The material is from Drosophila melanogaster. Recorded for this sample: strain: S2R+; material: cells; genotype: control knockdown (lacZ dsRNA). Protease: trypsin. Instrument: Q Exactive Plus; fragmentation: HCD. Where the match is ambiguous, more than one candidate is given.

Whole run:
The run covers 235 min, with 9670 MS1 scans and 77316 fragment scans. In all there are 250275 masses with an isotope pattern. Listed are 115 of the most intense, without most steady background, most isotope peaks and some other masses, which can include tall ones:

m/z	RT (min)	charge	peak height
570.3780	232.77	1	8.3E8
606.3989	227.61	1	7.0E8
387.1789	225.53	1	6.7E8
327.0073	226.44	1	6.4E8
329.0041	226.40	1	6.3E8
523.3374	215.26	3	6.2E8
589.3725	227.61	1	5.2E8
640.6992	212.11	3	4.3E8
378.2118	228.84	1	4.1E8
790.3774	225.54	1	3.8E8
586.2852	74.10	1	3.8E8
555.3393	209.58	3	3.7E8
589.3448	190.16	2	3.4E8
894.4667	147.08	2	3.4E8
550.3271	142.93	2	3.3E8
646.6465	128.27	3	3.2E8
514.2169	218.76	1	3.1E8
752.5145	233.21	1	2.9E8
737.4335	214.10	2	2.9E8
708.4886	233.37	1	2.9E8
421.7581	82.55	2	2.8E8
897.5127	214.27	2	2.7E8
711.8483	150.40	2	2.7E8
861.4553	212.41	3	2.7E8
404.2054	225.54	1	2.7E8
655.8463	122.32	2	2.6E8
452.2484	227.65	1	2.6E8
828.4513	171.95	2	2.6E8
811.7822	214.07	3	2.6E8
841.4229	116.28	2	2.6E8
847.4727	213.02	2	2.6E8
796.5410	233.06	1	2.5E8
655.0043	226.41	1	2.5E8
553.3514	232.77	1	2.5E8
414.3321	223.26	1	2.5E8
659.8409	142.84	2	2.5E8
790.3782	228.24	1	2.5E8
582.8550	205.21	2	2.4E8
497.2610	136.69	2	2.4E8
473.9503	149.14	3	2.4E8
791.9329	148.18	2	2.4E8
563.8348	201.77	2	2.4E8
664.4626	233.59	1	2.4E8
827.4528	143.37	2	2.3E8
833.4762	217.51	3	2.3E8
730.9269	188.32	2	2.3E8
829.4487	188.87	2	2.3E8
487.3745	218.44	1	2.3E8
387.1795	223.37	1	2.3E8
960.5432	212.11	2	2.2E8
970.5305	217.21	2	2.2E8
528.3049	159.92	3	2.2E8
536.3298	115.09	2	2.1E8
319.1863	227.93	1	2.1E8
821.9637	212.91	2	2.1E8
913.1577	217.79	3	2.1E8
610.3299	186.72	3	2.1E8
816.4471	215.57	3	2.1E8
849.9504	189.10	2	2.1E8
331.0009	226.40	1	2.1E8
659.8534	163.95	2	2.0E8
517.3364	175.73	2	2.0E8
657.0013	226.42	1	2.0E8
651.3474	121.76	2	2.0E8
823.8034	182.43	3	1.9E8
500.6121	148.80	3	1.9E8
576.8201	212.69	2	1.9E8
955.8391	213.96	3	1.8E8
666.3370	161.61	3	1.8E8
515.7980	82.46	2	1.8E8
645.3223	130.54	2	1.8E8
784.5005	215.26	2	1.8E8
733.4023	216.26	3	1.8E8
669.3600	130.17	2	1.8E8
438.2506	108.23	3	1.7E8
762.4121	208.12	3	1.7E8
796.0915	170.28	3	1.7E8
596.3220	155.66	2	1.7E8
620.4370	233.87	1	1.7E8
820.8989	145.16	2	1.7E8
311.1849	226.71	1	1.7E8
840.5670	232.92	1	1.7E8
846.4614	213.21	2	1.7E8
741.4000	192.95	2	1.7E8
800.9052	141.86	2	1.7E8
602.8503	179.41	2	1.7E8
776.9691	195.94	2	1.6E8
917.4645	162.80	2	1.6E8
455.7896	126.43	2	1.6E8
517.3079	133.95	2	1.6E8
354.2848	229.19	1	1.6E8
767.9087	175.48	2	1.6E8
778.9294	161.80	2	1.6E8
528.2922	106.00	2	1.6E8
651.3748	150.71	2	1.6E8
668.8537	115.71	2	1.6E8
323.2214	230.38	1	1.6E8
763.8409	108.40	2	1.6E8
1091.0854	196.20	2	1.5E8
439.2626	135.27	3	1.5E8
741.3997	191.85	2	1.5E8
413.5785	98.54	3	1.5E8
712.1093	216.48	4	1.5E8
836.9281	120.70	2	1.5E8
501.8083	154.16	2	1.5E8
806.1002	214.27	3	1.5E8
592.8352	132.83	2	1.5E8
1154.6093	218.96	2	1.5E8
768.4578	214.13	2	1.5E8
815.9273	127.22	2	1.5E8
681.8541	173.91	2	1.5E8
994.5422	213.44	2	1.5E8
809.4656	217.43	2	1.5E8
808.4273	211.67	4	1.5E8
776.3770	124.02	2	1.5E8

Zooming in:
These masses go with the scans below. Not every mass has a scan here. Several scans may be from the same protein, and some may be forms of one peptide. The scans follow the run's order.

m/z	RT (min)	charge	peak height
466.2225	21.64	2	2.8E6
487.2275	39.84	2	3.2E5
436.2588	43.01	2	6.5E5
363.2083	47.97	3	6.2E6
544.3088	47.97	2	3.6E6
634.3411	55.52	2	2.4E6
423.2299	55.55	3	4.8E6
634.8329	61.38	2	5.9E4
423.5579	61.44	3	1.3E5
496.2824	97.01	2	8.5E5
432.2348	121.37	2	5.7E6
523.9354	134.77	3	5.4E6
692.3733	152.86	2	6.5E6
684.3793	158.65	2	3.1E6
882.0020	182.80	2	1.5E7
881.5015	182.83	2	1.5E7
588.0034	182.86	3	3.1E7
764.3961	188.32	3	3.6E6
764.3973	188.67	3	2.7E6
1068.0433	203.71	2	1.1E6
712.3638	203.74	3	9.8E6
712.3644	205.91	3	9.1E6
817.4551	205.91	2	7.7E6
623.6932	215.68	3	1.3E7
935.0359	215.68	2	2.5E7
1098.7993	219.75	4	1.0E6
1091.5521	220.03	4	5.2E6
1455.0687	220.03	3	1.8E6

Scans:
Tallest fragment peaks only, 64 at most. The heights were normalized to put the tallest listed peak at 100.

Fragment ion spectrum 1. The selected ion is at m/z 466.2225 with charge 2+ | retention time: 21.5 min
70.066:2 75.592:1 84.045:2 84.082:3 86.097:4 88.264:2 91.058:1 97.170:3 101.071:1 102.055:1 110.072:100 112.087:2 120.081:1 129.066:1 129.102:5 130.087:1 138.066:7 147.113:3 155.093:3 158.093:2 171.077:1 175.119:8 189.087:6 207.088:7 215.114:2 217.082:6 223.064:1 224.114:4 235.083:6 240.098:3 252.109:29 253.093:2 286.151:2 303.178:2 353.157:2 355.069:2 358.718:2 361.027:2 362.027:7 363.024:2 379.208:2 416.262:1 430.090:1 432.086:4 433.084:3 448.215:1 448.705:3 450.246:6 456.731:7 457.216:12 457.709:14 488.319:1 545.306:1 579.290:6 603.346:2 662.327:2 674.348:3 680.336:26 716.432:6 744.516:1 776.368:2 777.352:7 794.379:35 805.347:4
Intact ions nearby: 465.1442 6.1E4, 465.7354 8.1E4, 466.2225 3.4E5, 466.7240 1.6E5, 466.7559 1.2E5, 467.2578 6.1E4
Ions assigned: y1 +R = 175.119; y3 +FG = 379.208; y4 +A = 450.246; y5 +E = 579.290; y6 +T = 680.336; y7 +N = 794.379; b2 +HN = 252.109; b3 +T = 353.157; y1-NH3 = 158.093; y2-NH3 = 215.114; y6-H2O = 662.327; y7-H2O = 776.368; y7-NH3 = 777.352; b2-NH3 = 235.083; a2 = 224.114; precursor-H2O²⁺ = 457.216; precursor-NH3²⁺ = 457.709; imm(E-H2O) = 84.045; imm(E) = 102.055; imm(H) = 110.072; imm(R-NH3) = 112.087; imm(F) = 120.081
Rank 1: HNTEAFGR [99%]
Protein: UDP-glucose:glycoprotein glucosyltransferase (Uggt, Q09332)

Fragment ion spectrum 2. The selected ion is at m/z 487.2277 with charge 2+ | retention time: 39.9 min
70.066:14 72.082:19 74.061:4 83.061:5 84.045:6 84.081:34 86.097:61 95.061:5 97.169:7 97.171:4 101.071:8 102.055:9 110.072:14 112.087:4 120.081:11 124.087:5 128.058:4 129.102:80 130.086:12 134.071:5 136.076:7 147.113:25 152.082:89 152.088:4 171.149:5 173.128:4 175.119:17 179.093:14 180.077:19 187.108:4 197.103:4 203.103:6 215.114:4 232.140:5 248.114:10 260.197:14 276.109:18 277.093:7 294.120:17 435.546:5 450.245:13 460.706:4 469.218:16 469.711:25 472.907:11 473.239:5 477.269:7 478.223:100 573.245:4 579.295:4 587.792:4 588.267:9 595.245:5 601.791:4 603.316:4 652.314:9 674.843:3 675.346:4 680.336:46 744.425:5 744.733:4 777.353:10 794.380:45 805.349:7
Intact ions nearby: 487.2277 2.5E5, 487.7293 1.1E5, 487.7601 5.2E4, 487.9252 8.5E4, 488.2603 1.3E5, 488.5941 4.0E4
Compared with scan 1, the neutral mass is about 42.01 Da heavier. The peaks in common include scan 1's y1, y4, y5, y6 and y7. Shifted by that mass: that scan's b2 to 294.120.
Ions assigned: y1 +R = 175.119; y2 +G = 232.140; y4 +AF = 450.245; y5 +E = 579.295; y6 +T = 680.336; y7 +N = 794.380; b1 +[+42.0106]-H = 180.077; b2 +N = 294.120; b5 +TEA = 595.245; y2-NH3 = 215.114; y7-NH3 = 777.353; b2-H2O = 276.109; b2-NH3 = 277.093; a1 = 152.082; precursor-H2O²⁺ = 478.223; imm(T) = 74.061; imm(E-H2O) = 84.045; imm(E) = 102.055; imm(H) = 110.072; imm(R-NH3) = 112.087; imm(F) = 120.081
Rank 1: [+42.0106]-HNTEAFGR [85%] / another sequence or form [15%]
Protein: UDP-glucose:glycoprotein glucosyltransferase (Uggt, Q09332)

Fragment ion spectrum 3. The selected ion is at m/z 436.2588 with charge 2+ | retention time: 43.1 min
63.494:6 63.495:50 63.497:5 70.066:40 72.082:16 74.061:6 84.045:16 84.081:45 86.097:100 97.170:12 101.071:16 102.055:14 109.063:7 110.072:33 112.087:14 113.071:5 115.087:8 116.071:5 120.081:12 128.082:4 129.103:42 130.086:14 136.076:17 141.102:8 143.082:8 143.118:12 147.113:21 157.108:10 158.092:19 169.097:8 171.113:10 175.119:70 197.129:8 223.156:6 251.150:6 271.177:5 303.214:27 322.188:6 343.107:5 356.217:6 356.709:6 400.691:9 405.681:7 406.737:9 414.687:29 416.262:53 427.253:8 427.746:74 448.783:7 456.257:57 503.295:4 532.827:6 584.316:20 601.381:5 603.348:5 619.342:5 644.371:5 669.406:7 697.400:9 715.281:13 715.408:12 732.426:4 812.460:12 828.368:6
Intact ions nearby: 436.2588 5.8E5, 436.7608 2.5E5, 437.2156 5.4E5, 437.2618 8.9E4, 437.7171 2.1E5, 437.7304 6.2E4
Ions assigned: y1 +R = 175.119; y3 +QL = 416.262; y5 +LD = 644.371; y6 +A = 715.408; b4 = 456.257; b5 +Q = 584.316; b6 +L = 697.400; y1-H2O = 157.108; y1-NH3 = 158.092; y2-NH3 = 271.177; a6 = 669.406; precursor-H2O²⁺ = 427.253; precursor-NH3²⁺ = 427.746; imm(Q-NH3) = 84.045; imm(L/I) = 86.097; imm(Q) = 101.071; imm(R-NH3) = 112.087
Rank 1: RALDQLR [80%] / RAIDQIR [20%]
Mass alone cannot separate the I and L versions.
Protein: UDP-glucose:glycoprotein glucosyltransferase (Uggt, Q09332) (or a close relative)

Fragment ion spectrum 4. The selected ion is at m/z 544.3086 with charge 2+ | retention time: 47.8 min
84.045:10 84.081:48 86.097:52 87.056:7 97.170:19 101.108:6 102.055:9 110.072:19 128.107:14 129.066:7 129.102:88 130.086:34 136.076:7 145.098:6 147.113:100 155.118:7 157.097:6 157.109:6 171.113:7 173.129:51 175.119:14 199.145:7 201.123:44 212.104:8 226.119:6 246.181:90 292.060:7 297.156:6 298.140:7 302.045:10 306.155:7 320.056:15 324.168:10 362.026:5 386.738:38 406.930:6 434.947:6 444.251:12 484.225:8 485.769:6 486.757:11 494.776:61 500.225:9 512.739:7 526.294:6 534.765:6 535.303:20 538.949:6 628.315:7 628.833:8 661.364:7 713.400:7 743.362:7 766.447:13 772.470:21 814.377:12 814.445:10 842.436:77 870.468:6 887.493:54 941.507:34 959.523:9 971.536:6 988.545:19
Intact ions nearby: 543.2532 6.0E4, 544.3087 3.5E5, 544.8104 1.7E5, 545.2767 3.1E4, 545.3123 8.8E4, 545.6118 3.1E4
Ions assigned: y1 +K = 147.113; y2 +V = 246.181; y7 = 772.470; y7²⁺ = 386.738; y8 +D = 887.493; y8²⁺ = 444.251; y9 +T = 988.545; y9²⁺ = 494.776; b2 +VT = 201.123; b7 = 713.400; b8 +E = 842.436; b9 +V = 941.507; y1-H2O = 129.102; y1-NH3 = 130.086; y8-NH3 = 870.468; y9-H2O²⁺ = 485.769; b3-H2O = 298.140; a2 = 173.129; a8 = 814.445; precursor-H2O²⁺ = 535.303; internal GL = 171.113; imm(E-H2O) = 84.045; imm(K-NH3) = 84.081; imm(L/I) = 86.097; imm(K) = 101.108; imm(E) = 102.055
Rank 1: VTDGLRAEVK [99%]
Protein: UDP-glucose:glycoprotein glucosyltransferase (Uggt, Q09332)

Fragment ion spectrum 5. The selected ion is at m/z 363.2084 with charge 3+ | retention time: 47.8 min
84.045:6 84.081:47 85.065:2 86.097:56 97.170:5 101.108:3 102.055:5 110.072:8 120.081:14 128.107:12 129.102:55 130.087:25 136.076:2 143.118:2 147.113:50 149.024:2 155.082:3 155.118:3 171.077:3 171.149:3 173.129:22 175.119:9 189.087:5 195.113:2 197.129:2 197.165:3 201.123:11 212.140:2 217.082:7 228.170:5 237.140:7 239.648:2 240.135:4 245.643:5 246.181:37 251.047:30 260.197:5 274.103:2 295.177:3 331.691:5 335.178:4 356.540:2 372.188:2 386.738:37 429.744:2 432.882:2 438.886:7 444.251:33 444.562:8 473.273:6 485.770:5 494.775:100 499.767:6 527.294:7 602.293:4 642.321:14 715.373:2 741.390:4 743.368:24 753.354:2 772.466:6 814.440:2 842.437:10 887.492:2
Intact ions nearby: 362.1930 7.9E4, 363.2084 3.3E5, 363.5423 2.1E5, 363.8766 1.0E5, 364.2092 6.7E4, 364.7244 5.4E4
The same neutral mass as scan 4, at another charge and at about the same time. Shared peaks include scan 4's b8, y1, y2, y7, y7²⁺, y8, y8²⁺ and y9²⁺.
Ions assigned: y1 +K = 147.113; y2 +V = 246.181; y7 = 772.466; y7²⁺ = 386.738; y8 +D = 887.492; y8²⁺ = 444.251; y9²⁺ +T = 494.775; b2 +VT = 201.123; b8 = 842.437; y1-H2O = 129.102; y1-NH3 = 130.087; y2-H2O = 228.170; y9-H2O²⁺ = 485.770; a2 = 173.129; a8 = 814.440; internal TD-CO = 189.087; internal TD = 217.082; internal TDG = 274.103; imm(E-H2O) = 84.045; imm(K-NH3) = 84.081; imm(L/I) = 86.097; imm(K) = 101.108; imm(E) = 102.055
Rank 1: VTDGLRAEVK [99%]
Protein: UDP-glucose:glycoprotein glucosyltransferase (Uggt, Q09332)

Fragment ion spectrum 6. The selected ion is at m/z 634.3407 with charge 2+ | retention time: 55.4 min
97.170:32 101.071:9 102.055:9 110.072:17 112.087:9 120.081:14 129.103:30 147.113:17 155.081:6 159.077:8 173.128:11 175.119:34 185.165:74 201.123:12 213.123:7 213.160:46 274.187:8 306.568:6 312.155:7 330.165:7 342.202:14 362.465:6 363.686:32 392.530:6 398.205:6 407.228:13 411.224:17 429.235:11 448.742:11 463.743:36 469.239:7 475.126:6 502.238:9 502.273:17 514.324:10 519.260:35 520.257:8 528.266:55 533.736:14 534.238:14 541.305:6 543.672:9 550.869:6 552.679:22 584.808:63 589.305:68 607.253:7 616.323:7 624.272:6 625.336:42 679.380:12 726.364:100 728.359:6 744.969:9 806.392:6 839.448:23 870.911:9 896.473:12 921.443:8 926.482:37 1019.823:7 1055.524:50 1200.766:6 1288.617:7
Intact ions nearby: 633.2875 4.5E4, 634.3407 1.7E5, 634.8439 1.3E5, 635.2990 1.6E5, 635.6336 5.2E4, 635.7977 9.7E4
Ions assigned: y1 +R = 175.119; y2 +V = 274.187; y4 +NN = 502.273; y5 +S = 589.305; y6 +H = 726.364; y6²⁺ = 363.686; y7 +L = 839.448; y8 +S = 926.482; y8²⁺ = 463.743; y9 +E = 1055.524; y9²⁺ = 528.266; y10²⁺ +L = 584.808; b2 +VL = 213.160; b3 +E = 342.202; b4 +S = 429.235; b6 +LH = 679.380; y9-H2O²⁺ = 519.260; b4-H2O = 411.224; a2 = 185.165; precursor-H2O²⁺ = 625.336; internal SL-CO = 173.128; internal SL = 201.123; internal LES-H2O = 312.155; internal LES = 330.165; imm(E) = 102.055; imm(H) = 110.072; imm(R-NH3) = 112.087
Rank 1: VLESLHSNNVR [99%]
Protein: UDP-glucose:glycoprotein glucosyltransferase (Uggt, Q09332)

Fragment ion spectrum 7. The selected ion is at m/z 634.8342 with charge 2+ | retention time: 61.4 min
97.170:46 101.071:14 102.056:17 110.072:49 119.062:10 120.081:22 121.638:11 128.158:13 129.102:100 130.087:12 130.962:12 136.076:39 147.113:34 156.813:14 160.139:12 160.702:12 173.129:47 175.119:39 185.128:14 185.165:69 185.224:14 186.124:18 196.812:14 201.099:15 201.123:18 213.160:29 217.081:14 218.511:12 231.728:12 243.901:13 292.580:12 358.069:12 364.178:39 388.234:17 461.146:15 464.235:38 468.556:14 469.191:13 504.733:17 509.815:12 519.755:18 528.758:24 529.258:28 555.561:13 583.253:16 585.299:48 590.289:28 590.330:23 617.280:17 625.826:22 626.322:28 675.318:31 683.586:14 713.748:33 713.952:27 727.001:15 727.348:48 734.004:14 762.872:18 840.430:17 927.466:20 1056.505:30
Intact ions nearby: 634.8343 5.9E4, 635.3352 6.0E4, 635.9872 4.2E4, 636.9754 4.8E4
Relative to scan 6, the neutral mass is about 0.99 Da heavier. Shared peaks include that scan's b2 and y1. Moved by the same mass, divided by the ion's charge: that scan's y5 to 590.289, y6 to 727.348, y6²⁺ to 364.178, y7 to 840.430, y8 to 927.466.
Ions assigned: y1 +R = 175.119; y3 +NV = 388.234; y5 +SN[+0.9840] = 590.289; y6 +H = 727.348; y6²⁺ = 364.178; y7 +L = 840.430; y8 +S = 927.466; y8²⁺ = 464.235; y9 +E = 1056.505; y9²⁺ = 528.758; y10²⁺ +L = 585.299; b2 +VL = 213.160; y9-H2O²⁺ = 519.755; a2 = 185.165; precursor-H2O²⁺ = 625.826; precursor-NH3²⁺ = 626.322; imm(E) = 102.056; imm(H) = 110.072; y9²⁺ isotope = 529.258
Rank 1: VLESLHSN[+0.9840]NVR [95%]
Protein: UDP-glucose:glycoprotein glucosyltransferase (Uggt, Q09332)

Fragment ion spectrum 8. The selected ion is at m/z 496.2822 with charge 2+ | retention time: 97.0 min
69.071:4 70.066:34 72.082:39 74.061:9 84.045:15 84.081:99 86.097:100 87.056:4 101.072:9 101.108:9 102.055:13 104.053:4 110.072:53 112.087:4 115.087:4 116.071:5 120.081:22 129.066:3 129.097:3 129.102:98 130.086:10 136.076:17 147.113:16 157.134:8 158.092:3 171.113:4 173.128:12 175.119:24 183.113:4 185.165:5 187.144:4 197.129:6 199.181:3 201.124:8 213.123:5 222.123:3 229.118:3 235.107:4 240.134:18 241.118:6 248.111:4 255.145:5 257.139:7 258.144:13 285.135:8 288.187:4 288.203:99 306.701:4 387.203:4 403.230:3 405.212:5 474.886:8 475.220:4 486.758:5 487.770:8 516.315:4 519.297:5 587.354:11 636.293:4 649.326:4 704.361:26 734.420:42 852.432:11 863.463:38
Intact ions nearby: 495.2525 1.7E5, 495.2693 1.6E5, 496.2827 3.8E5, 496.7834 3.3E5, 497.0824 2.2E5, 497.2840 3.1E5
Ions assigned: y1 +R = 175.119; y2 +I = 288.203; y3 +D = 403.230; y4 +I = 516.315; y5 +A = 587.354; y6 +F = 734.420; y7 +E = 863.463; b2 +KE = 258.144; b3 +F = 405.212; b6 +AID = 704.361; y1-NH3 = 158.092; b2-H2O = 240.134; b2-NH3 = 241.118; b3-H2O = 387.203; a1 = 101.108; precursor-NH3²⁺ = 487.770; internal ID-CO = 201.124; internal ID = 229.118; imm(E-H2O) = 84.045; imm(K-NH3) = 84.081; imm(L/I) = 86.097; imm(E) = 102.055; imm(R-NH3) = 112.087; imm(F) = 120.081
Rank 1: KEFAIDIR [99%]
Protein: UDP-glucose:glycoprotein glucosyltransferase (Uggt, Q09332)

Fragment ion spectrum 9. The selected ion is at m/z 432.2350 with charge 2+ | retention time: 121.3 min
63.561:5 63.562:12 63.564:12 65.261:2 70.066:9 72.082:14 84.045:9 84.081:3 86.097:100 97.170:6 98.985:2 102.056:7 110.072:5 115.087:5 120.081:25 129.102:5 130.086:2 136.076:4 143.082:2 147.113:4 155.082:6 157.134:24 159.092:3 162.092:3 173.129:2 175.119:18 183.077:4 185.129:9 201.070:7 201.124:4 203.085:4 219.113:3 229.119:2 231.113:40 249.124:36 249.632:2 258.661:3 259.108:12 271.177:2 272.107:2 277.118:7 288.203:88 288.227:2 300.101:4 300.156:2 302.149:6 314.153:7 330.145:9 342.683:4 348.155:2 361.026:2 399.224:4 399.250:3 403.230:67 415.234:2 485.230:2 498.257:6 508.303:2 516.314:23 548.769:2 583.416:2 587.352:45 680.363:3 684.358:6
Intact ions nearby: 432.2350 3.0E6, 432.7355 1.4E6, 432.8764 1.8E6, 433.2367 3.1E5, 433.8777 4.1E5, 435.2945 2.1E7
Against scan 8, the neutral mass is about 128.09 Da lighter. Shared peaks include scan 8's y1, y2, y3, y4 and y5. Shifted by that mass: that scan's b3 to 277.118 (b2 here).
Ions assigned: y1 +R = 175.119; y2 +I = 288.203; y3 +D = 403.230; y4 +I = 516.314; y4²⁺ = 258.661; y5 +A = 587.352; b2 +EF = 277.118; b3 +A = 348.155; y2-NH3 = 271.177; b2-H2O = 259.108; b3-H2O = 330.145; a1 = 102.056; a2 = 249.124; internal AI-CO = 157.134; internal AI = 185.129; internal ID-CO = 201.124; internal FA = 219.113; internal ID = 229.119; internal AID = 300.156; imm(E-H2O) = 84.045; imm(L/I) = 86.097; imm(F) = 120.081
Rank 1: EFAIDIR [95%]
Protein: UDP-glucose:glycoprotein glucosyltransferase (Uggt, Q09332)

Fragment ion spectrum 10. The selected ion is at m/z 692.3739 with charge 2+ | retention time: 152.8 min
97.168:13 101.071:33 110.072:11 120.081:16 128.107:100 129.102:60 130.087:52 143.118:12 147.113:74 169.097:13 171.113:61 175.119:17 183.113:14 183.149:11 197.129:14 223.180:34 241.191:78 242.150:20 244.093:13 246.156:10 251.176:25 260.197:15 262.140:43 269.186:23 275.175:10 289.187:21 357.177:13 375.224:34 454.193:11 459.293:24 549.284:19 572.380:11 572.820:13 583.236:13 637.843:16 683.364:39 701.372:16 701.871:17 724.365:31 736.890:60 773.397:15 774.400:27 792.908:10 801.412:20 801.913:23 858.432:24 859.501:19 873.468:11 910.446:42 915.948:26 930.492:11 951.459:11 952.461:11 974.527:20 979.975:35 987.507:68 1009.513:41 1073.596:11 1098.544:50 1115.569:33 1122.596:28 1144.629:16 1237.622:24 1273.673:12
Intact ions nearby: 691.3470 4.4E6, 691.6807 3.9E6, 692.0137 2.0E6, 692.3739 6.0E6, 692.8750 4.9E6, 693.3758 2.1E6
Ions assigned: y1 +K = 147.113; y2 +L = 260.197; y4 +AQ = 459.293; y5 +I = 572.380; y8 +NDE = 930.492; y9 +G = 987.507; y10 +Q = 1115.569; b2 +[+42.0106]-LL = 269.186; y1-H2O = 129.102; y1-NH3 = 130.087; y10-NH3 = 1098.544; y10-H2O²⁺ = 549.284; b2-H2O = 251.176; a1 = 128.107; a2 = 241.191; imm(Q) = 101.071
Rank 1: [+42.0106]-LLQGNDEIAQLK [80%] / another sequence or form [20%]
Protein: UDP-glucose:glycoprotein glucosyltransferase (Uggt, Q09332), if the peptide is right

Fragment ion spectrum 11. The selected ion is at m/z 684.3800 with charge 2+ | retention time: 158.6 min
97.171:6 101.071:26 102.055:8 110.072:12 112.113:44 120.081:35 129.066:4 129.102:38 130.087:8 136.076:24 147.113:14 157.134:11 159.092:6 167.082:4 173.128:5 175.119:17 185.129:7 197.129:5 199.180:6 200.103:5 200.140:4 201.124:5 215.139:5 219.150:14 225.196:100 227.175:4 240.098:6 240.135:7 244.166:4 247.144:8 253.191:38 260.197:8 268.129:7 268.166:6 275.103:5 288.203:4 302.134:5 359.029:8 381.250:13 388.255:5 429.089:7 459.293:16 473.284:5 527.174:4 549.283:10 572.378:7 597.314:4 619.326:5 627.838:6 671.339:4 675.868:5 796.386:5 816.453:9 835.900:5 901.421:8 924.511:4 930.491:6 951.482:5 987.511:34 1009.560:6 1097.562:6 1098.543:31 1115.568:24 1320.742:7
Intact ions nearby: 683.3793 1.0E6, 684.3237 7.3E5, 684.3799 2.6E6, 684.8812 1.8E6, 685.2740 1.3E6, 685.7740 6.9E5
Ions assigned: y1 +K = 147.113; y2 +L = 260.197; y3 +Q = 388.255; y4 +A = 459.293; y5 +I = 572.378; y7 +DE = 816.453; y8 +N = 930.491; y9 +G = 987.511; y10 +Q = 1115.568; b2 +[+26.0157]-LL = 253.191; b3 +Q = 381.250; b7 = 796.386; y1-H2O = 129.102; y1-NH3 = 130.087; y10-H2O = 1097.562; y10-NH3 = 1098.543; y10-H2O²⁺ = 549.283; a1 = 112.113; a2 = 225.196; precursor-NH3²⁺ = 675.868; internal IA-CO = 157.134; internal IA = 185.129; internal AQ = 200.103; imm(Q) = 101.071; imm(E) = 102.055
Rank 1: [+26.0157]-LLQGNDEIAQLK [65%] / another sequence or form [35%]
Protein: UDP-glucose:glycoprotein glucosyltransferase (Uggt, Q09332), if the peptide is right

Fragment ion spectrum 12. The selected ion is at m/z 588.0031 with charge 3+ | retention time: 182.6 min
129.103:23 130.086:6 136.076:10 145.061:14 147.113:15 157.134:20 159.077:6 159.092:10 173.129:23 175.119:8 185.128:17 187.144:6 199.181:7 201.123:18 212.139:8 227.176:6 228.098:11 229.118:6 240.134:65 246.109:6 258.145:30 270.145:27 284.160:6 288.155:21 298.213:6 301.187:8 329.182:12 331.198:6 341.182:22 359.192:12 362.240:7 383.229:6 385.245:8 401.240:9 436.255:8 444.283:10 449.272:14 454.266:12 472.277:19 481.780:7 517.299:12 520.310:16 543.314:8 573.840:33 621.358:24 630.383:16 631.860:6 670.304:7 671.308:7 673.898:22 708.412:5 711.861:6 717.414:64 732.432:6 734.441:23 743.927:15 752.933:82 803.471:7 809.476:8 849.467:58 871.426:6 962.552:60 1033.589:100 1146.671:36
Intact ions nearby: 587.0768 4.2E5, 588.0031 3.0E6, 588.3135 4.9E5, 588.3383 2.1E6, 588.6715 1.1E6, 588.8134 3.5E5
Ions assigned: y1 +K = 147.113; y3 +SK = 362.240; y4 +S = 449.272; y5 +A = 520.310; y6 +T = 621.358; y7 +L = 734.441; y8 +D = 849.467; y9 +L = 962.552; y9²⁺ = 481.780; y10 +A = 1033.589; y10²⁺ = 517.299; y11 +L = 1146.671; y11²⁺ = 573.840; y12²⁺ +L = 630.383; y13²⁺ +S = 673.898; y14²⁺ +S = 717.414; y15²⁺ +A = 752.933; y16²⁺ +L = 809.476; b2 +GS = 145.061; b3 +L = 258.145; b4 +A = 329.182; y1-H2O = 129.103; y1-NH3 = 130.086; y14-H2O²⁺ = 708.412; y15-H2O²⁺ = 743.927; b3-H2O = 240.134; a4 = 301.187; internal LA-CO = 157.134; internal AS = 159.077; internal SL-CO = 173.129; internal LA = 185.128; internal LL-CO = 199.181; internal SL = 201.123; internal LL = 227.176; internal ASS-H2O = 228.098; internal LD = 229.118; internal ASS = 246.109; internal SSL-H2O = 270.145; internal SSL = 288.155; internal LLA = 298.213; internal SLAS = 359.192; internal SLLA = 385.245; internal SSLL = 401.240
Rank 1: GSLASSLLALDLTASSKK [99%]
Protein: UDP-glucose:glycoprotein glucosyltransferase (Uggt, Q09332)

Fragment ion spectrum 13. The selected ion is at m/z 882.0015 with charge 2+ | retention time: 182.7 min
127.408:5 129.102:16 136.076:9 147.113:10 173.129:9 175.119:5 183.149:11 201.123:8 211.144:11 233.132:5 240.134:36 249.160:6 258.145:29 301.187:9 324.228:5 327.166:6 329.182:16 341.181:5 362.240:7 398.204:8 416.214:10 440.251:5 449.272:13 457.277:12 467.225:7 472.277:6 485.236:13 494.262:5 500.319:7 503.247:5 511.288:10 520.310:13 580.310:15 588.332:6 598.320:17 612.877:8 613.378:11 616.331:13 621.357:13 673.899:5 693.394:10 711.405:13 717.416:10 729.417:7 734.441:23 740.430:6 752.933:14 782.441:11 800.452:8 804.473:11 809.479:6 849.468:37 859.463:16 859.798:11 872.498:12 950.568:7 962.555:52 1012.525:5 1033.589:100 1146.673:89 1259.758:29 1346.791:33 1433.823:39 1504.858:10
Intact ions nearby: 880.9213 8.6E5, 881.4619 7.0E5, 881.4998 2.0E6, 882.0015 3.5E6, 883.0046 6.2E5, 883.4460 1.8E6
Ions assigned: y1 +K = 147.113; y3 +SK = 362.240; y4 +S = 449.272; y5 +A = 520.310; y6 +T = 621.357; y7 +L = 734.441; y8 +D = 849.468; y9 +L = 962.555; y10 +A = 1033.589; y11 +L = 1146.673; y12 +L = 1259.758; y13 +S = 1346.791; y13²⁺ = 673.899; y14 +S = 1433.823; y14²⁺ = 717.416; y15 +A = 1504.858; y15²⁺ = 752.933; y16²⁺ +L = 809.479; b3 +GSL = 258.145; b4 +A = 329.182; b5 +S = 416.214; b6 +S = 503.247; b7 +L = 616.331; b8 +L = 729.417; b9 +A = 800.452; y1-H2O = 129.102; b3-H2O = 240.134; b5-H2O = 398.204; b6-H2O = 485.236; b7-H2O = 598.320; b8-H2O = 711.405; b9-H2O = 782.441; a4 = 301.187; a7 = 588.332; precursor-H2O²⁺ = 872.498; internal SL-CO = 173.129; internal SL = 201.123
Rank 1: GSLASSLLALDLTASSKK selected as M+1 [99%]
Protein: UDP-glucose:glycoprotein glucosyltransferase (Uggt, Q09332)

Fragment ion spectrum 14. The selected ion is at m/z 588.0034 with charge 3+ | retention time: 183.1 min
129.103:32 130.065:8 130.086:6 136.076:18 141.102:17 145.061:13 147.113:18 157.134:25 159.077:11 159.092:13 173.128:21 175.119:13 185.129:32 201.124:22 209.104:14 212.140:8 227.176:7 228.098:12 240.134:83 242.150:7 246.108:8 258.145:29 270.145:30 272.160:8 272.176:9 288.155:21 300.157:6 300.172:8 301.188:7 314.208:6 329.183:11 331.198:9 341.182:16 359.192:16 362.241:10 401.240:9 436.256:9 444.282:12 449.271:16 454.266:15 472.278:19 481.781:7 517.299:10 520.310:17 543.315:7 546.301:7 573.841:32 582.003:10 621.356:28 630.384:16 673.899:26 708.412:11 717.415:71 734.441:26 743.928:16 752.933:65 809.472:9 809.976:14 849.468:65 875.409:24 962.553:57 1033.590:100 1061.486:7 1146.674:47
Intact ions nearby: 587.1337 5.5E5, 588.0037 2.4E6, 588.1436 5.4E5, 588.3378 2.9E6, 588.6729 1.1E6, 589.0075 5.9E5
Same precursor as scan 12 and at about the same time. Shared peaks include that scan's y10²⁺, y11, y11²⁺, y12²⁺, y13²⁺, y14²⁺, y15²⁺ and y16²⁺.
Ions assigned: y1 +K = 147.113; y3 +SK = 362.241; y4 +S = 449.271; y5 +A = 520.310; y6 +T = 621.356; y7 +L = 734.441; y8 +D = 849.468; y9 +L = 962.553; y9²⁺ = 481.781; y10 +A = 1033.590; y10²⁺ = 517.299; y11 +L = 1146.674; y11²⁺ = 573.841; y12²⁺ +L = 630.384; y13²⁺ +S = 673.899; y14²⁺ +S = 717.415; y15²⁺ +A = 752.933; y16²⁺ +L = 809.472; b2 +GS = 145.061; b3 +L = 258.145; b4 +A = 329.183; y1-H2O = 129.103; y1-NH3 = 130.086; y14-H2O²⁺ = 708.412; y15-H2O²⁺ = 743.928; b3-H2O = 240.134; a4 = 301.188; precursor-H2O³⁺ = 582.003; internal LA-CO = 157.134; internal AS = 159.077; internal SL-CO = 173.128; internal LA = 185.129; internal SL = 201.124; internal LL = 227.176; internal ASS-H2O = 228.098; internal ASS = 246.108; internal SSL-H2O = 270.145; internal SLA = 272.160; internal SSL = 288.155; internal ALD = 300.157; internal SLL = 314.208; internal SLAS = 359.192; internal SSLL = 401.240; y16²⁺ isotope = 809.976
Rank 1: GSLASSLLALDLTASSKK [99%]
Protein: UDP-glucose:glycoprotein glucosyltransferase (Uggt, Q09332)

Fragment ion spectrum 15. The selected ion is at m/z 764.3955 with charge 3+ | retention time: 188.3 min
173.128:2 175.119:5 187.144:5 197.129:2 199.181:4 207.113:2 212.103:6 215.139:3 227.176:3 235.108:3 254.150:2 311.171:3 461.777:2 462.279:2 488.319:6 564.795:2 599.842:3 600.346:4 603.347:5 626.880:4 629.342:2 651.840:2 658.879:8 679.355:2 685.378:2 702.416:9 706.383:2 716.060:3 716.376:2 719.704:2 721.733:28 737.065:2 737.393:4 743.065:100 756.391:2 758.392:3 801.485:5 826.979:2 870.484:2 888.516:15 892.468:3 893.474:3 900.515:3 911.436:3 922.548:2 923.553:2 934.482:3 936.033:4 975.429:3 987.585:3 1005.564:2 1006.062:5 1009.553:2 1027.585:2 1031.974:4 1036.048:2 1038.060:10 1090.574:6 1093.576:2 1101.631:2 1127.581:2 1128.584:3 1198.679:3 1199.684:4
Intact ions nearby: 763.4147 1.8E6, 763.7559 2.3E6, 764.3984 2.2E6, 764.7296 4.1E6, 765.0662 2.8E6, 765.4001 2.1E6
Ions assigned: y1 +R = 175.119; y8 = 934.482; y9 +R = 1090.574; y11²⁺ +LL = 658.879; b8 = 975.429; b11²⁺ +LLR = 679.355; y8-CH4SO = 870.484; y11-CH4SO²⁺ = 626.880; b8-CH4SO = 911.436; precursor-CH4SO³⁺ = 743.065; precursor-H2O³⁺ = 758.392
Rank 1: RWPSSVM[+15.9949]DLLRPTFPGM[+15.9949]LR [40%] / another sequence or form [60%]
Protein: UDP-glucose:glycoprotein glucosyltransferase (Uggt, Q09332), if the peptide is right
Likely interfering peptide: LTGM[+15.9949]AFRVPTPNVSVVDLTVR (3+), giving b2 = 215.139; y4 = 488.319; y5 = 603.347; y6 = 702.416; y7 = 801.485; y8 = 888.516; b8 = 892.468; y9 = 987.585; y10 = 1101.631; y11 = 1198.679

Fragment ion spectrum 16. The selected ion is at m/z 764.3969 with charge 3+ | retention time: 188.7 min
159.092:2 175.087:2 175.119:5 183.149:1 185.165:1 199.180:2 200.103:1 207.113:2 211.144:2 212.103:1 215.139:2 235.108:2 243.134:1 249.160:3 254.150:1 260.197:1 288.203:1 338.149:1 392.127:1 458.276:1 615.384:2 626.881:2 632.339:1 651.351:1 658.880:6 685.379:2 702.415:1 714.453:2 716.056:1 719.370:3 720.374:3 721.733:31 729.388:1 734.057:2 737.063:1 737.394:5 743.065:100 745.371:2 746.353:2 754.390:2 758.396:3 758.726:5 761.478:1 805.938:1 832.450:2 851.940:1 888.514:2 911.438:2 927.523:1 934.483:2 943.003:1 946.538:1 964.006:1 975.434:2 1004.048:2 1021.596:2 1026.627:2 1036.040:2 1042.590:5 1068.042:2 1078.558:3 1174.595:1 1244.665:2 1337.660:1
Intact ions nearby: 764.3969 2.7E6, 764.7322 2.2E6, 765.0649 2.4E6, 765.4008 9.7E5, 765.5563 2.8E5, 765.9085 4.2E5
Ions assigned: y1 +R = 175.119; y2 +L = 288.203; y8 = 934.483; y11²⁺ +LLR = 658.880; y18²⁺ = 1068.042; b8 = 975.434; b14²⁺ = 851.940; y11-CH4SO²⁺ = 626.881; y18-CH4SO²⁺ = 1036.040; b8-CH4SO = 911.438; b12-NH3²⁺ = 719.370; precursor-CH4SO³⁺ = 743.065; precursor-H2O³⁺ = 758.396; precursor-NH3³⁺ = 758.726; imm(W) = 159.092
Rank 1: RWPSSVM[+15.9949]DLLRPTFPGM[+15.9949]LR [85%] / another sequence or form [15%]
Protein: UDP-glucose:glycoprotein glucosyltransferase (Uggt, Q09332)

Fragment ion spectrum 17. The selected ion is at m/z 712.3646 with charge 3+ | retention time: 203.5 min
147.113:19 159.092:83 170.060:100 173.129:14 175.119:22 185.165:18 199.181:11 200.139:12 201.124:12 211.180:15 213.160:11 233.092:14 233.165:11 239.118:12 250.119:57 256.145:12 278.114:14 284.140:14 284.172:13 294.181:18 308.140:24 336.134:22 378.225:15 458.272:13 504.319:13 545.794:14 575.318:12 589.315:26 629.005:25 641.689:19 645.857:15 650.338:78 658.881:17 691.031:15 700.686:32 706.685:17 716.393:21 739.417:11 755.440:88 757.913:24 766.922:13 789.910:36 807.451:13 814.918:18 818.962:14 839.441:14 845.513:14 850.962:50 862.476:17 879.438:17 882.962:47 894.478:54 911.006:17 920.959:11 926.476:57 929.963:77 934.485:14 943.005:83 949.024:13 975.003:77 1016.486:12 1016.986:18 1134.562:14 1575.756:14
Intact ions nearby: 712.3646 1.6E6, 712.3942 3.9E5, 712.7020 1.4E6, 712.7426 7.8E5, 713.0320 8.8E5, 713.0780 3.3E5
Relative to scan 16, this peptide measures about 156.10 Da lighter. The peaks in common include that scan's y1, y8 and y11²⁺.
Ions assigned: y1 +R = 175.119; y5 = 589.315; y8 +PTF = 934.485; y9²⁺ +R = 545.794; y11²⁺ +LL = 658.881; y12²⁺ +D = 716.393; y13²⁺ +M[+15.9949] = 789.910; y14²⁺ +V = 839.441; y15²⁺ +S = 882.962; y16²⁺ +S = 926.476; y17²⁺ +P = 975.003; y17³⁺ = 650.338; b2 +WP = 284.140; y13-CH4SO²⁺ = 757.913; y14-CH4SO²⁺ = 807.451; y15-CH4SO²⁺ = 850.962; y16-CH4SO²⁺ = 894.478; y17-CH4SO²⁺ = 943.005; a2 = 256.145; precursor-CH4SO³⁺ = 691.031; precursor-NH3³⁺ = 706.685; imm(W) = 159.092
Rank 1: WPSSVM[+15.9949]DLLRPTFPGM[+15.9949]LR [99%]
Protein: UDP-glucose:glycoprotein glucosyltransferase (Uggt, Q09332)

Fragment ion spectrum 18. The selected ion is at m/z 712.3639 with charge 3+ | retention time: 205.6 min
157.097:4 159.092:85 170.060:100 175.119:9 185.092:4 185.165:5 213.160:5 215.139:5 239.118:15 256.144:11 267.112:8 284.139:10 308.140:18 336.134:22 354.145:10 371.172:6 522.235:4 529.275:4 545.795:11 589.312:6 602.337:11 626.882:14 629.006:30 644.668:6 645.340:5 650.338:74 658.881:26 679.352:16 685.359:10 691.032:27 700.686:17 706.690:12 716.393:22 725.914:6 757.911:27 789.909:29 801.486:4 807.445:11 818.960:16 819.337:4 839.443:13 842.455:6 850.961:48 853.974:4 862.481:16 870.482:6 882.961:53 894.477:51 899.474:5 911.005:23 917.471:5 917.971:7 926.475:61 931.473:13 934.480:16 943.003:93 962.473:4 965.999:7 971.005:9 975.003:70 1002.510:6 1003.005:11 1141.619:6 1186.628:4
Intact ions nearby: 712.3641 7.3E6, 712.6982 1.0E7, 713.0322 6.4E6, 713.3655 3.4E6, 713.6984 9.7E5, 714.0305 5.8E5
The same precursor as scan 17, but 2 min later. The peaks in common include that scan's y11²⁺, y12²⁺, y13²⁺, y14²⁺, y15²⁺, y16²⁺, y17²⁺ and y17³⁺.
Ions assigned: y1 +R = 175.119; y5 = 589.312; y8 +PTF = 934.480; y9²⁺ +R = 545.795; y10²⁺ +L = 602.337; y11²⁺ +L = 658.881; y12²⁺ +D = 716.393; y13²⁺ +M[+15.9949] = 789.909; y14²⁺ +V = 839.443; y15²⁺ +S = 882.961; y16²⁺ +S = 926.475; y17²⁺ +P = 975.003; y17³⁺ = 650.338; b2 +WP = 284.139; b3 +S = 371.172; b7 = 819.337; y8-CH4SO = 870.482; y11-CH4SO²⁺ = 626.882; y13-CH4SO²⁺ = 757.911; y14-CH4SO²⁺ = 807.445; y15-CH4SO²⁺ = 850.961; y16-CH4SO²⁺ = 894.477; y16-NH3²⁺ = 917.971; y17-CH4SO²⁺ = 943.003; y17-H2O²⁺ = 965.999; a2 = 256.144; precursor-CH4SO³⁺ = 691.032; precursor-NH3³⁺ = 706.690; imm(W) = 159.092
Rank 1: WPSSVM[+15.9949]DLLRPTFPGM[+15.9949]LR [99%]
Protein: UDP-glucose:glycoprotein glucosyltransferase (Uggt, Q09332)

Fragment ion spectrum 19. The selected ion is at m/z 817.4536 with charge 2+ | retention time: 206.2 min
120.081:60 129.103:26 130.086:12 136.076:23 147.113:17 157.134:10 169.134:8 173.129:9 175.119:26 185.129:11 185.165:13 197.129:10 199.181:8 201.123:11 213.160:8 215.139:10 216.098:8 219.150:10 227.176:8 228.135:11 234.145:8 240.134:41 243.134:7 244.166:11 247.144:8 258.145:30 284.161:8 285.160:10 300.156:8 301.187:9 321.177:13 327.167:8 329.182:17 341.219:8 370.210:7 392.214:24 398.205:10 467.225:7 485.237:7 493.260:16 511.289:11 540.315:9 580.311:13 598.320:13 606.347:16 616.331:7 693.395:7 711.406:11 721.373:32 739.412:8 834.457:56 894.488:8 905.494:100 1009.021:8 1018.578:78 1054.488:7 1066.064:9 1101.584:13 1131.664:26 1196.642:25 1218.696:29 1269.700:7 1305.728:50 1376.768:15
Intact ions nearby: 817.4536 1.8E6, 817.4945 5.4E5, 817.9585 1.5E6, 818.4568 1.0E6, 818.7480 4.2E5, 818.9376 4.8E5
Compared with scan 12, this peptide measures about 128.09 Da lighter. The peaks in common include scan 12's b3, b4 and y1. Shifted by that mass: that scan's y3 to 234.145 (y2 here), y4 to 321.177 (y3 here), y5 to 392.214 (y4 here), y6 to 493.260 (y5 here), y7 to 606.347 (y6 here).
Ions assigned: y1 +K = 147.113; y2 +S = 234.145; y3 +S = 321.177; y4 +A = 392.214; y5 +T = 493.260; y6 +L = 606.347; y7 +D = 721.373; y8 +L = 834.457; y9 +A = 905.494; y10 +L = 1018.578; y11 +L = 1131.664; y12 +S = 1218.696; y13 +S = 1305.728; y14 +A = 1376.768; b3 +GSL = 258.145; b4 +A = 329.182; b7 +SSL = 616.331; y1-H2O = 129.103; y1-NH3 = 130.086; b3-H2O = 240.134; b5-H2O = 398.205; b6-H2O = 485.237; b7-H2O = 598.320; b8-H2O = 711.406; a4 = 301.187; internal LA-CO = 157.134; internal SL-CO = 173.129; internal LA = 185.129; internal LT-H2O = 197.129; internal LL-CO = 199.181; internal SL = 201.123; internal LT = 215.139; internal LL = 227.176; internal ALD = 300.156
Rank 1: GSLASSLLALDLTASSK [99%]
Protein: UDP-glucose:glycoprotein glucosyltransferase (Uggt, Q09332)

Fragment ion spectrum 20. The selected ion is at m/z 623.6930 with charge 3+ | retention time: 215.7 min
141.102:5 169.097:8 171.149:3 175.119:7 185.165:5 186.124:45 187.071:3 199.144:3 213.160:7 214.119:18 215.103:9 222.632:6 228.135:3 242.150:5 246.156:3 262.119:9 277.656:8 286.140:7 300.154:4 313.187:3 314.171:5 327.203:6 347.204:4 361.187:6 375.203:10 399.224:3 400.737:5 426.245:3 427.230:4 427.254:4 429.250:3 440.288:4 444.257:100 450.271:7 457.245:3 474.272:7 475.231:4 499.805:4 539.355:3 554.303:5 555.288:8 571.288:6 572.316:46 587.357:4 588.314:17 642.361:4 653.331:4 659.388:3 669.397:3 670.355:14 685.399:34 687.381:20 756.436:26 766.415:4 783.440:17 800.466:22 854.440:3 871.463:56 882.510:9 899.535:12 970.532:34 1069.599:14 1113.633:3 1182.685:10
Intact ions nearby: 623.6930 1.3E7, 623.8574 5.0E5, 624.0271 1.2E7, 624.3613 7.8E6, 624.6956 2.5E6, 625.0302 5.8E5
Ions assigned: y1 +R = 175.119; y2 +A = 246.156; y3 +T = 347.204; y4 +P = 444.257; y4²⁺ = 222.632; y5 +Q = 572.316; y6 +L = 685.399; y7 +A = 756.436; y8 +D = 871.463; y9 +V = 970.532; y10 +V = 1069.599; y11 +L = 1182.685; b2 +NV = 214.119; b3 +F = 361.187; b4 +N = 475.231; b5 +L = 588.314; b6 +V = 687.381; b7 +L = 800.466; b8 +V = 899.535; b10 +VD = 1113.633; y4-H2O = 426.245; y4-NH3 = 427.230; y5-H2O = 554.303; y5-NH3 = 555.288; y5-H2O²⁺ = 277.656; y8-NH3 = 854.440; b5-NH3 = 571.288; b6-NH3 = 670.355; b7-NH3 = 783.440; b8-NH3 = 882.510; a2 = 186.124; a6 = 659.388; internal VV-CO = 171.149; internal LV-CO = 185.165; internal DA = 187.071; internal VV = 199.144; internal LV = 213.160; internal VD = 215.103; internal NL = 228.135; internal LQ = 242.150; internal FN = 262.119; internal VDA = 286.140; internal DAL = 300.154; internal ALQ = 313.187; internal VVD = 314.171; internal NLV = 327.203; internal FNL = 375.203; internal VDAL = 399.224; internal LVVD = 427.254; internal NLVL = 440.288; internal VFNL = 474.272
Rank 1: NVFNLVLVVDALQPTAR [99%]
Protein: UDP-glucose:glycoprotein glucosyltransferase (Uggt, Q09332)

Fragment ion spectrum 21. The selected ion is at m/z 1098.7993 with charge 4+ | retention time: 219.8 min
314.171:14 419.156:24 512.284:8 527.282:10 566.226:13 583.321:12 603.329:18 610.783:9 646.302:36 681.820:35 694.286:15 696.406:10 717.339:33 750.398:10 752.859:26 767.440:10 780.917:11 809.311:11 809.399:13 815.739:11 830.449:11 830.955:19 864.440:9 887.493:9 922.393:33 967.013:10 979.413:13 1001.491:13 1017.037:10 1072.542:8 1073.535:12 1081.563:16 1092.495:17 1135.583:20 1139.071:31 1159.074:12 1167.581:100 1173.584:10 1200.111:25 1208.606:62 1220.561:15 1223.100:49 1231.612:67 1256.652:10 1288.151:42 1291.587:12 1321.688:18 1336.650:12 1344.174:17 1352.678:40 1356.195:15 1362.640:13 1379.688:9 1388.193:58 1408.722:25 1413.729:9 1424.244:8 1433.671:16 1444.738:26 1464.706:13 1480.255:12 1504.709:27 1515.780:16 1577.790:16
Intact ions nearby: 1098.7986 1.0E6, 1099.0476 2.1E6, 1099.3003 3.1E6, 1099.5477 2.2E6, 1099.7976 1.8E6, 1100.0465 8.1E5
Ions assigned: y5 = 603.329; y6 +F = 750.398; y7 +N = 864.440; y8 +H = 1001.491; y9 +A = 1072.542; y10 +T = 1173.584; y11 +Y = 1336.650; y12 +Q = 1464.706; y13 +L = 1577.790; y17²⁺ = 1017.037; y18²⁺ +E = 1081.563; y19²⁺ +D = 1139.071; y20²⁺ +G = 1167.581; y21²⁺ +Q = 1231.612; y22²⁺ +I = 1288.151; y23²⁺ +E = 1352.678; y24²⁺ +A = 1388.193; y25²⁺ +I = 1444.738; y26²⁺ +A = 1480.255; y27²⁺ +A = 1515.780; b3 +AW[+31.9898]E = 419.156; b4 +F = 566.226; b5 +Q = 694.286; b6 +D = 809.311; b7 +L = 922.393; b8 +G = 979.413; b9 +L = 1092.495; b10 +Q = 1220.561; b11 +A = 1291.587; b12 +A = 1362.640; b13 +A = 1433.671; b14 +A = 1504.709; y20-CH4SO²⁺ = 1135.583; y20-NH3²⁺ = 1159.074; y21-NH3²⁺ = 1223.100; y23-NH3²⁺ = 1344.174; y24-CH4SO²⁺ = 1356.195; y24-NH3²⁺ = 1379.688; internal IAE = 314.171
Rank 1: AW[+31.9898]EFQDLGLQAAAAIAEIQGDETLQILQYTAHNFPM[+15.9949]LAR [85%] / another sequence or form [15%]
Protein: UDP-glucose:glycoprotein glucosyltransferase (Uggt, Q09332)

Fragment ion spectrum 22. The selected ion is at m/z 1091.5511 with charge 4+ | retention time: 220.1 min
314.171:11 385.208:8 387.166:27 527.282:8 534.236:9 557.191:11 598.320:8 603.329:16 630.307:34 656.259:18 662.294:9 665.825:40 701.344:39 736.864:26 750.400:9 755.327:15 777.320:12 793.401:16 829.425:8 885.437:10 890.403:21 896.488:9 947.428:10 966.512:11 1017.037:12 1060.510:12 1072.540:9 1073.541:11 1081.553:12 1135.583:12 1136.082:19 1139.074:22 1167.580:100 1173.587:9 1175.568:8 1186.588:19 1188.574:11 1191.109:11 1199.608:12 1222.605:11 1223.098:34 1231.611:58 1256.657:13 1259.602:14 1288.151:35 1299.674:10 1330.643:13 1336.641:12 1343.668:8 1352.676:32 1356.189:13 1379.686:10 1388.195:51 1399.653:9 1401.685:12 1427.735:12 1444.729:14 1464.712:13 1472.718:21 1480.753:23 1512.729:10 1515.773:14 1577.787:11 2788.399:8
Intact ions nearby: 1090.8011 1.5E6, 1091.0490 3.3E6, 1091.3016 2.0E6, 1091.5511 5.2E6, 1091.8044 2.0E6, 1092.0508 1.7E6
Ions assigned: y5 = 603.329; y6 +F = 750.400; y9 +AHN = 1072.540; y10 +T = 1173.587; y11 +Y = 1336.641; y12 +Q = 1464.712; y13 +L = 1577.787; y16²⁺ +LQI = 966.512; y17²⁺ +T = 1017.037; y18²⁺ +E = 1081.553; y19²⁺ +D = 1139.074; y20²⁺ +G = 1167.580; y21²⁺ +Q = 1231.611; y22²⁺ +I = 1288.151; y23²⁺ +E = 1352.676; y24²⁺ +A = 1388.195; y25²⁺ +I = 1444.729; y27²⁺ +AA = 1515.773; b3 +AWE = 387.166; b4 +F = 534.236; b5 +Q = 662.294; b6 +D = 777.320; b7 +L = 890.403; b8 +G = 947.428; b9 +L = 1060.510; b10 +Q = 1188.574; b11 +A = 1259.602; b12 +A = 1330.643; b13 +A = 1401.685; b14 +A = 1472.718; y20-CH4SO²⁺ = 1135.583; y21-CH4SO²⁺ = 1199.608; y21-H2O²⁺ = 1222.605; y21-NH3²⁺ = 1223.098; y23-H2O²⁺ = 1343.668; y24-CH4SO²⁺ = 1356.189; y24-NH3²⁺ = 1379.686; internal IAE = 314.171; internal AIAE = 385.208; y9 isotope = 1073.541; y20-CH4SO²⁺ isotope = 1136.082
Rank 1: AWEFQDLGLQAAAAIAEIQGDETLQILQYTAHNFPM[+15.9949]LAR selected as M+3 [98%]
Protein: UDP-glucose:glycoprotein glucosyltransferase (Uggt, Q09332)

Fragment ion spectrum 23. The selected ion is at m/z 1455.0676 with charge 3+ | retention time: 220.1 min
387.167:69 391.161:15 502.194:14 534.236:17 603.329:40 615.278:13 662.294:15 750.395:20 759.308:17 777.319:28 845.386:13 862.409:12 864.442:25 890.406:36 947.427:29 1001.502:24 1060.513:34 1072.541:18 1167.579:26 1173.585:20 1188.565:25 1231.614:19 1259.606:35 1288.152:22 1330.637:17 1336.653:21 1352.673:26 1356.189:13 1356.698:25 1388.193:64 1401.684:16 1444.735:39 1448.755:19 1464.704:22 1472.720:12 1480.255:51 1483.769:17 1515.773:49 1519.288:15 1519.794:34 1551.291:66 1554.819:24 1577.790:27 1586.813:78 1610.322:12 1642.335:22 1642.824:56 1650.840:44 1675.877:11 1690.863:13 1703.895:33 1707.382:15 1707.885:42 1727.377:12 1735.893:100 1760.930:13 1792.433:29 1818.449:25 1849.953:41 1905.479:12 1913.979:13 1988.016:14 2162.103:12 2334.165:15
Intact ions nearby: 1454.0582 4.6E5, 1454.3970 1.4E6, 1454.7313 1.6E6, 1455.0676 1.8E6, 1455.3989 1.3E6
Ions assigned: y5 = 603.329; y6 +F = 750.395; y7 +N = 864.442; y8 +H = 1001.502; y9 +A = 1072.541; y10 +T = 1173.585; y11 +Y = 1336.653; y12 +Q = 1464.704; y13 +L = 1577.790; y14 +I = 1690.863; y18 = 2162.103; y20 +GD = 2334.165; y20²⁺ = 1167.579; y21²⁺ +Q = 1231.614; y22²⁺ +I = 1288.152; y23²⁺ +E = 1352.673; y24²⁺ +A = 1388.193; y25²⁺ +I = 1444.735; y26²⁺ +A = 1480.255; y27²⁺ +A = 1515.773; y28²⁺ +A = 1551.291; y29²⁺ +A = 1586.813; y30²⁺ +Q = 1650.840; y31²⁺ +L = 1707.382; y32²⁺ +G = 1735.893; y33²⁺ +L = 1792.433; y34²⁺ +D = 1849.953; y35²⁺ +Q = 1913.979; b3 +AWE = 387.167; b4 +F = 534.236; b5 +Q = 662.294; b6 +D = 777.319; b7 +L = 890.406; b8 +G = 947.427; b9 +L = 1060.513; b10 +Q = 1188.565; b11 +A = 1259.606; b12 +A = 1330.637; b13 +A = 1401.684; b14 +A = 1472.720; y24-CH4SO²⁺ = 1356.189; y27-CH4SO²⁺ = 1483.769; y28-CH4SO²⁺ = 1519.288; y29-CH4SO²⁺ = 1554.819; y30-NH3²⁺ = 1642.335; y32-CH4SO²⁺ = 1703.895; y32-NH3²⁺ = 1727.377; y35-NH3²⁺ = 1905.479; b6-H2O = 759.308; a7 = 862.409; internal FQD = 391.161; y24-CH4SO²⁺ isotope = 1356.698; y28-CH4SO²⁺ isotope = 1519.794; y30-NH3²⁺ isotope = 1642.824; y31²⁺ isotope = 1707.885
Rank 1: AWEFQDLGLQAAAAIAEIQGDETLQILQYTAHNFPM[+15.9949]LAR selected as M+3 [98%]
Protein: UDP-glucose:glycoprotein glucosyltransferase (Uggt, Q09332)

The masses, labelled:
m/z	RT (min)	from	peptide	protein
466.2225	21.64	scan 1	HNTEAFGR	Uggt
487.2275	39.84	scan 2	[+42.0106]-HNTEAFGR	Uggt
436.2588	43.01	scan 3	RALDQLR (I or L uncertain)	Uggt (or a close relative)
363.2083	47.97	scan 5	VTDGLRAEVK	Uggt
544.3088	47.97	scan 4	VTDGLRAEVK	Uggt
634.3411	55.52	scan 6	VLESLHSNNVR	Uggt
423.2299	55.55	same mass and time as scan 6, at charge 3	VLESLHSNNVR	Uggt
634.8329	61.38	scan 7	VLESLHSN[+0.9840]NVR	Uggt
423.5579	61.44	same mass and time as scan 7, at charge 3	VLESLHSN[+0.9840]NVR	Uggt
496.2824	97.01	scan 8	KEFAIDIR	Uggt
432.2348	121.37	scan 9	EFAIDIR	Uggt
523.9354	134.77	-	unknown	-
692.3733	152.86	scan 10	[+42.0106]-LLQGNDEIAQLK (uncertain)	Uggt, if the peptide is right
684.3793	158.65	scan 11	[+26.0157]-LLQGNDEIAQLK (uncertain)	Uggt, if the peptide is right
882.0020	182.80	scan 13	GSLASSLLALDLTASSKK selected as M+1	Uggt
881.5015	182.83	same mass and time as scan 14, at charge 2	GSLASSLLALDLTASSKK	Uggt
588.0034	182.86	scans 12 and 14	GSLASSLLALDLTASSKK	Uggt
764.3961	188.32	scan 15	RWPSSVM[+15.9949]DLLRPTFPGM[+15.9949]LR (only a guess)	Uggt, if the peptide is right
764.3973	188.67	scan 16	RWPSSVM[+15.9949]DLLRPTFPGM[+15.9949]LR	Uggt
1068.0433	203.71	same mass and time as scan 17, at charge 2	WPSSVM[+15.9949]DLLRPTFPGM[+15.9949]LR	Uggt
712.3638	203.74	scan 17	WPSSVM[+15.9949]DLLRPTFPGM[+15.9949]LR	Uggt
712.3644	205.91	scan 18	WPSSVM[+15.9949]DLLRPTFPGM[+15.9949]LR	Uggt
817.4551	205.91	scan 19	GSLASSLLALDLTASSK	Uggt
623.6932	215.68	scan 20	NVFNLVLVVDALQPTAR	Uggt
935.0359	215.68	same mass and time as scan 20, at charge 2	NVFNLVLVVDALQPTAR	Uggt
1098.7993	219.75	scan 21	AW[+31.9898]EFQDLGLQAAAAIAEIQGDETLQILQYTAHNFPM[+15.9949]LAR	Uggt
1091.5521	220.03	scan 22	AWEFQDLGLQAAAAIAEIQGDETLQILQYTAHNFPM[+15.9949]LAR selected as M+3	Uggt
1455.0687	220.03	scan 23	AWEFQDLGLQAAAAIAEIQGDETLQILQYTAHNFPM[+15.9949]LAR selected as M+3	Uggt

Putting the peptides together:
- Scans 1, 2, 3, 4, 5, 6, 7, 8, 9, 12, 13, 14, 16, 17, 18, 19, 20, 21, 22 and 23: 12 peptides of UDP-glucose:glycoprotein glucosyltransferase (Uggt, Q09332). These scans cover residues 287-293, 308-346, 353-370, 408-443, 461-479 and 484-500 of its 1548 residues. 1 of the peptides could also come from a close relative. Scans 10, 11 and 15 may belong here too.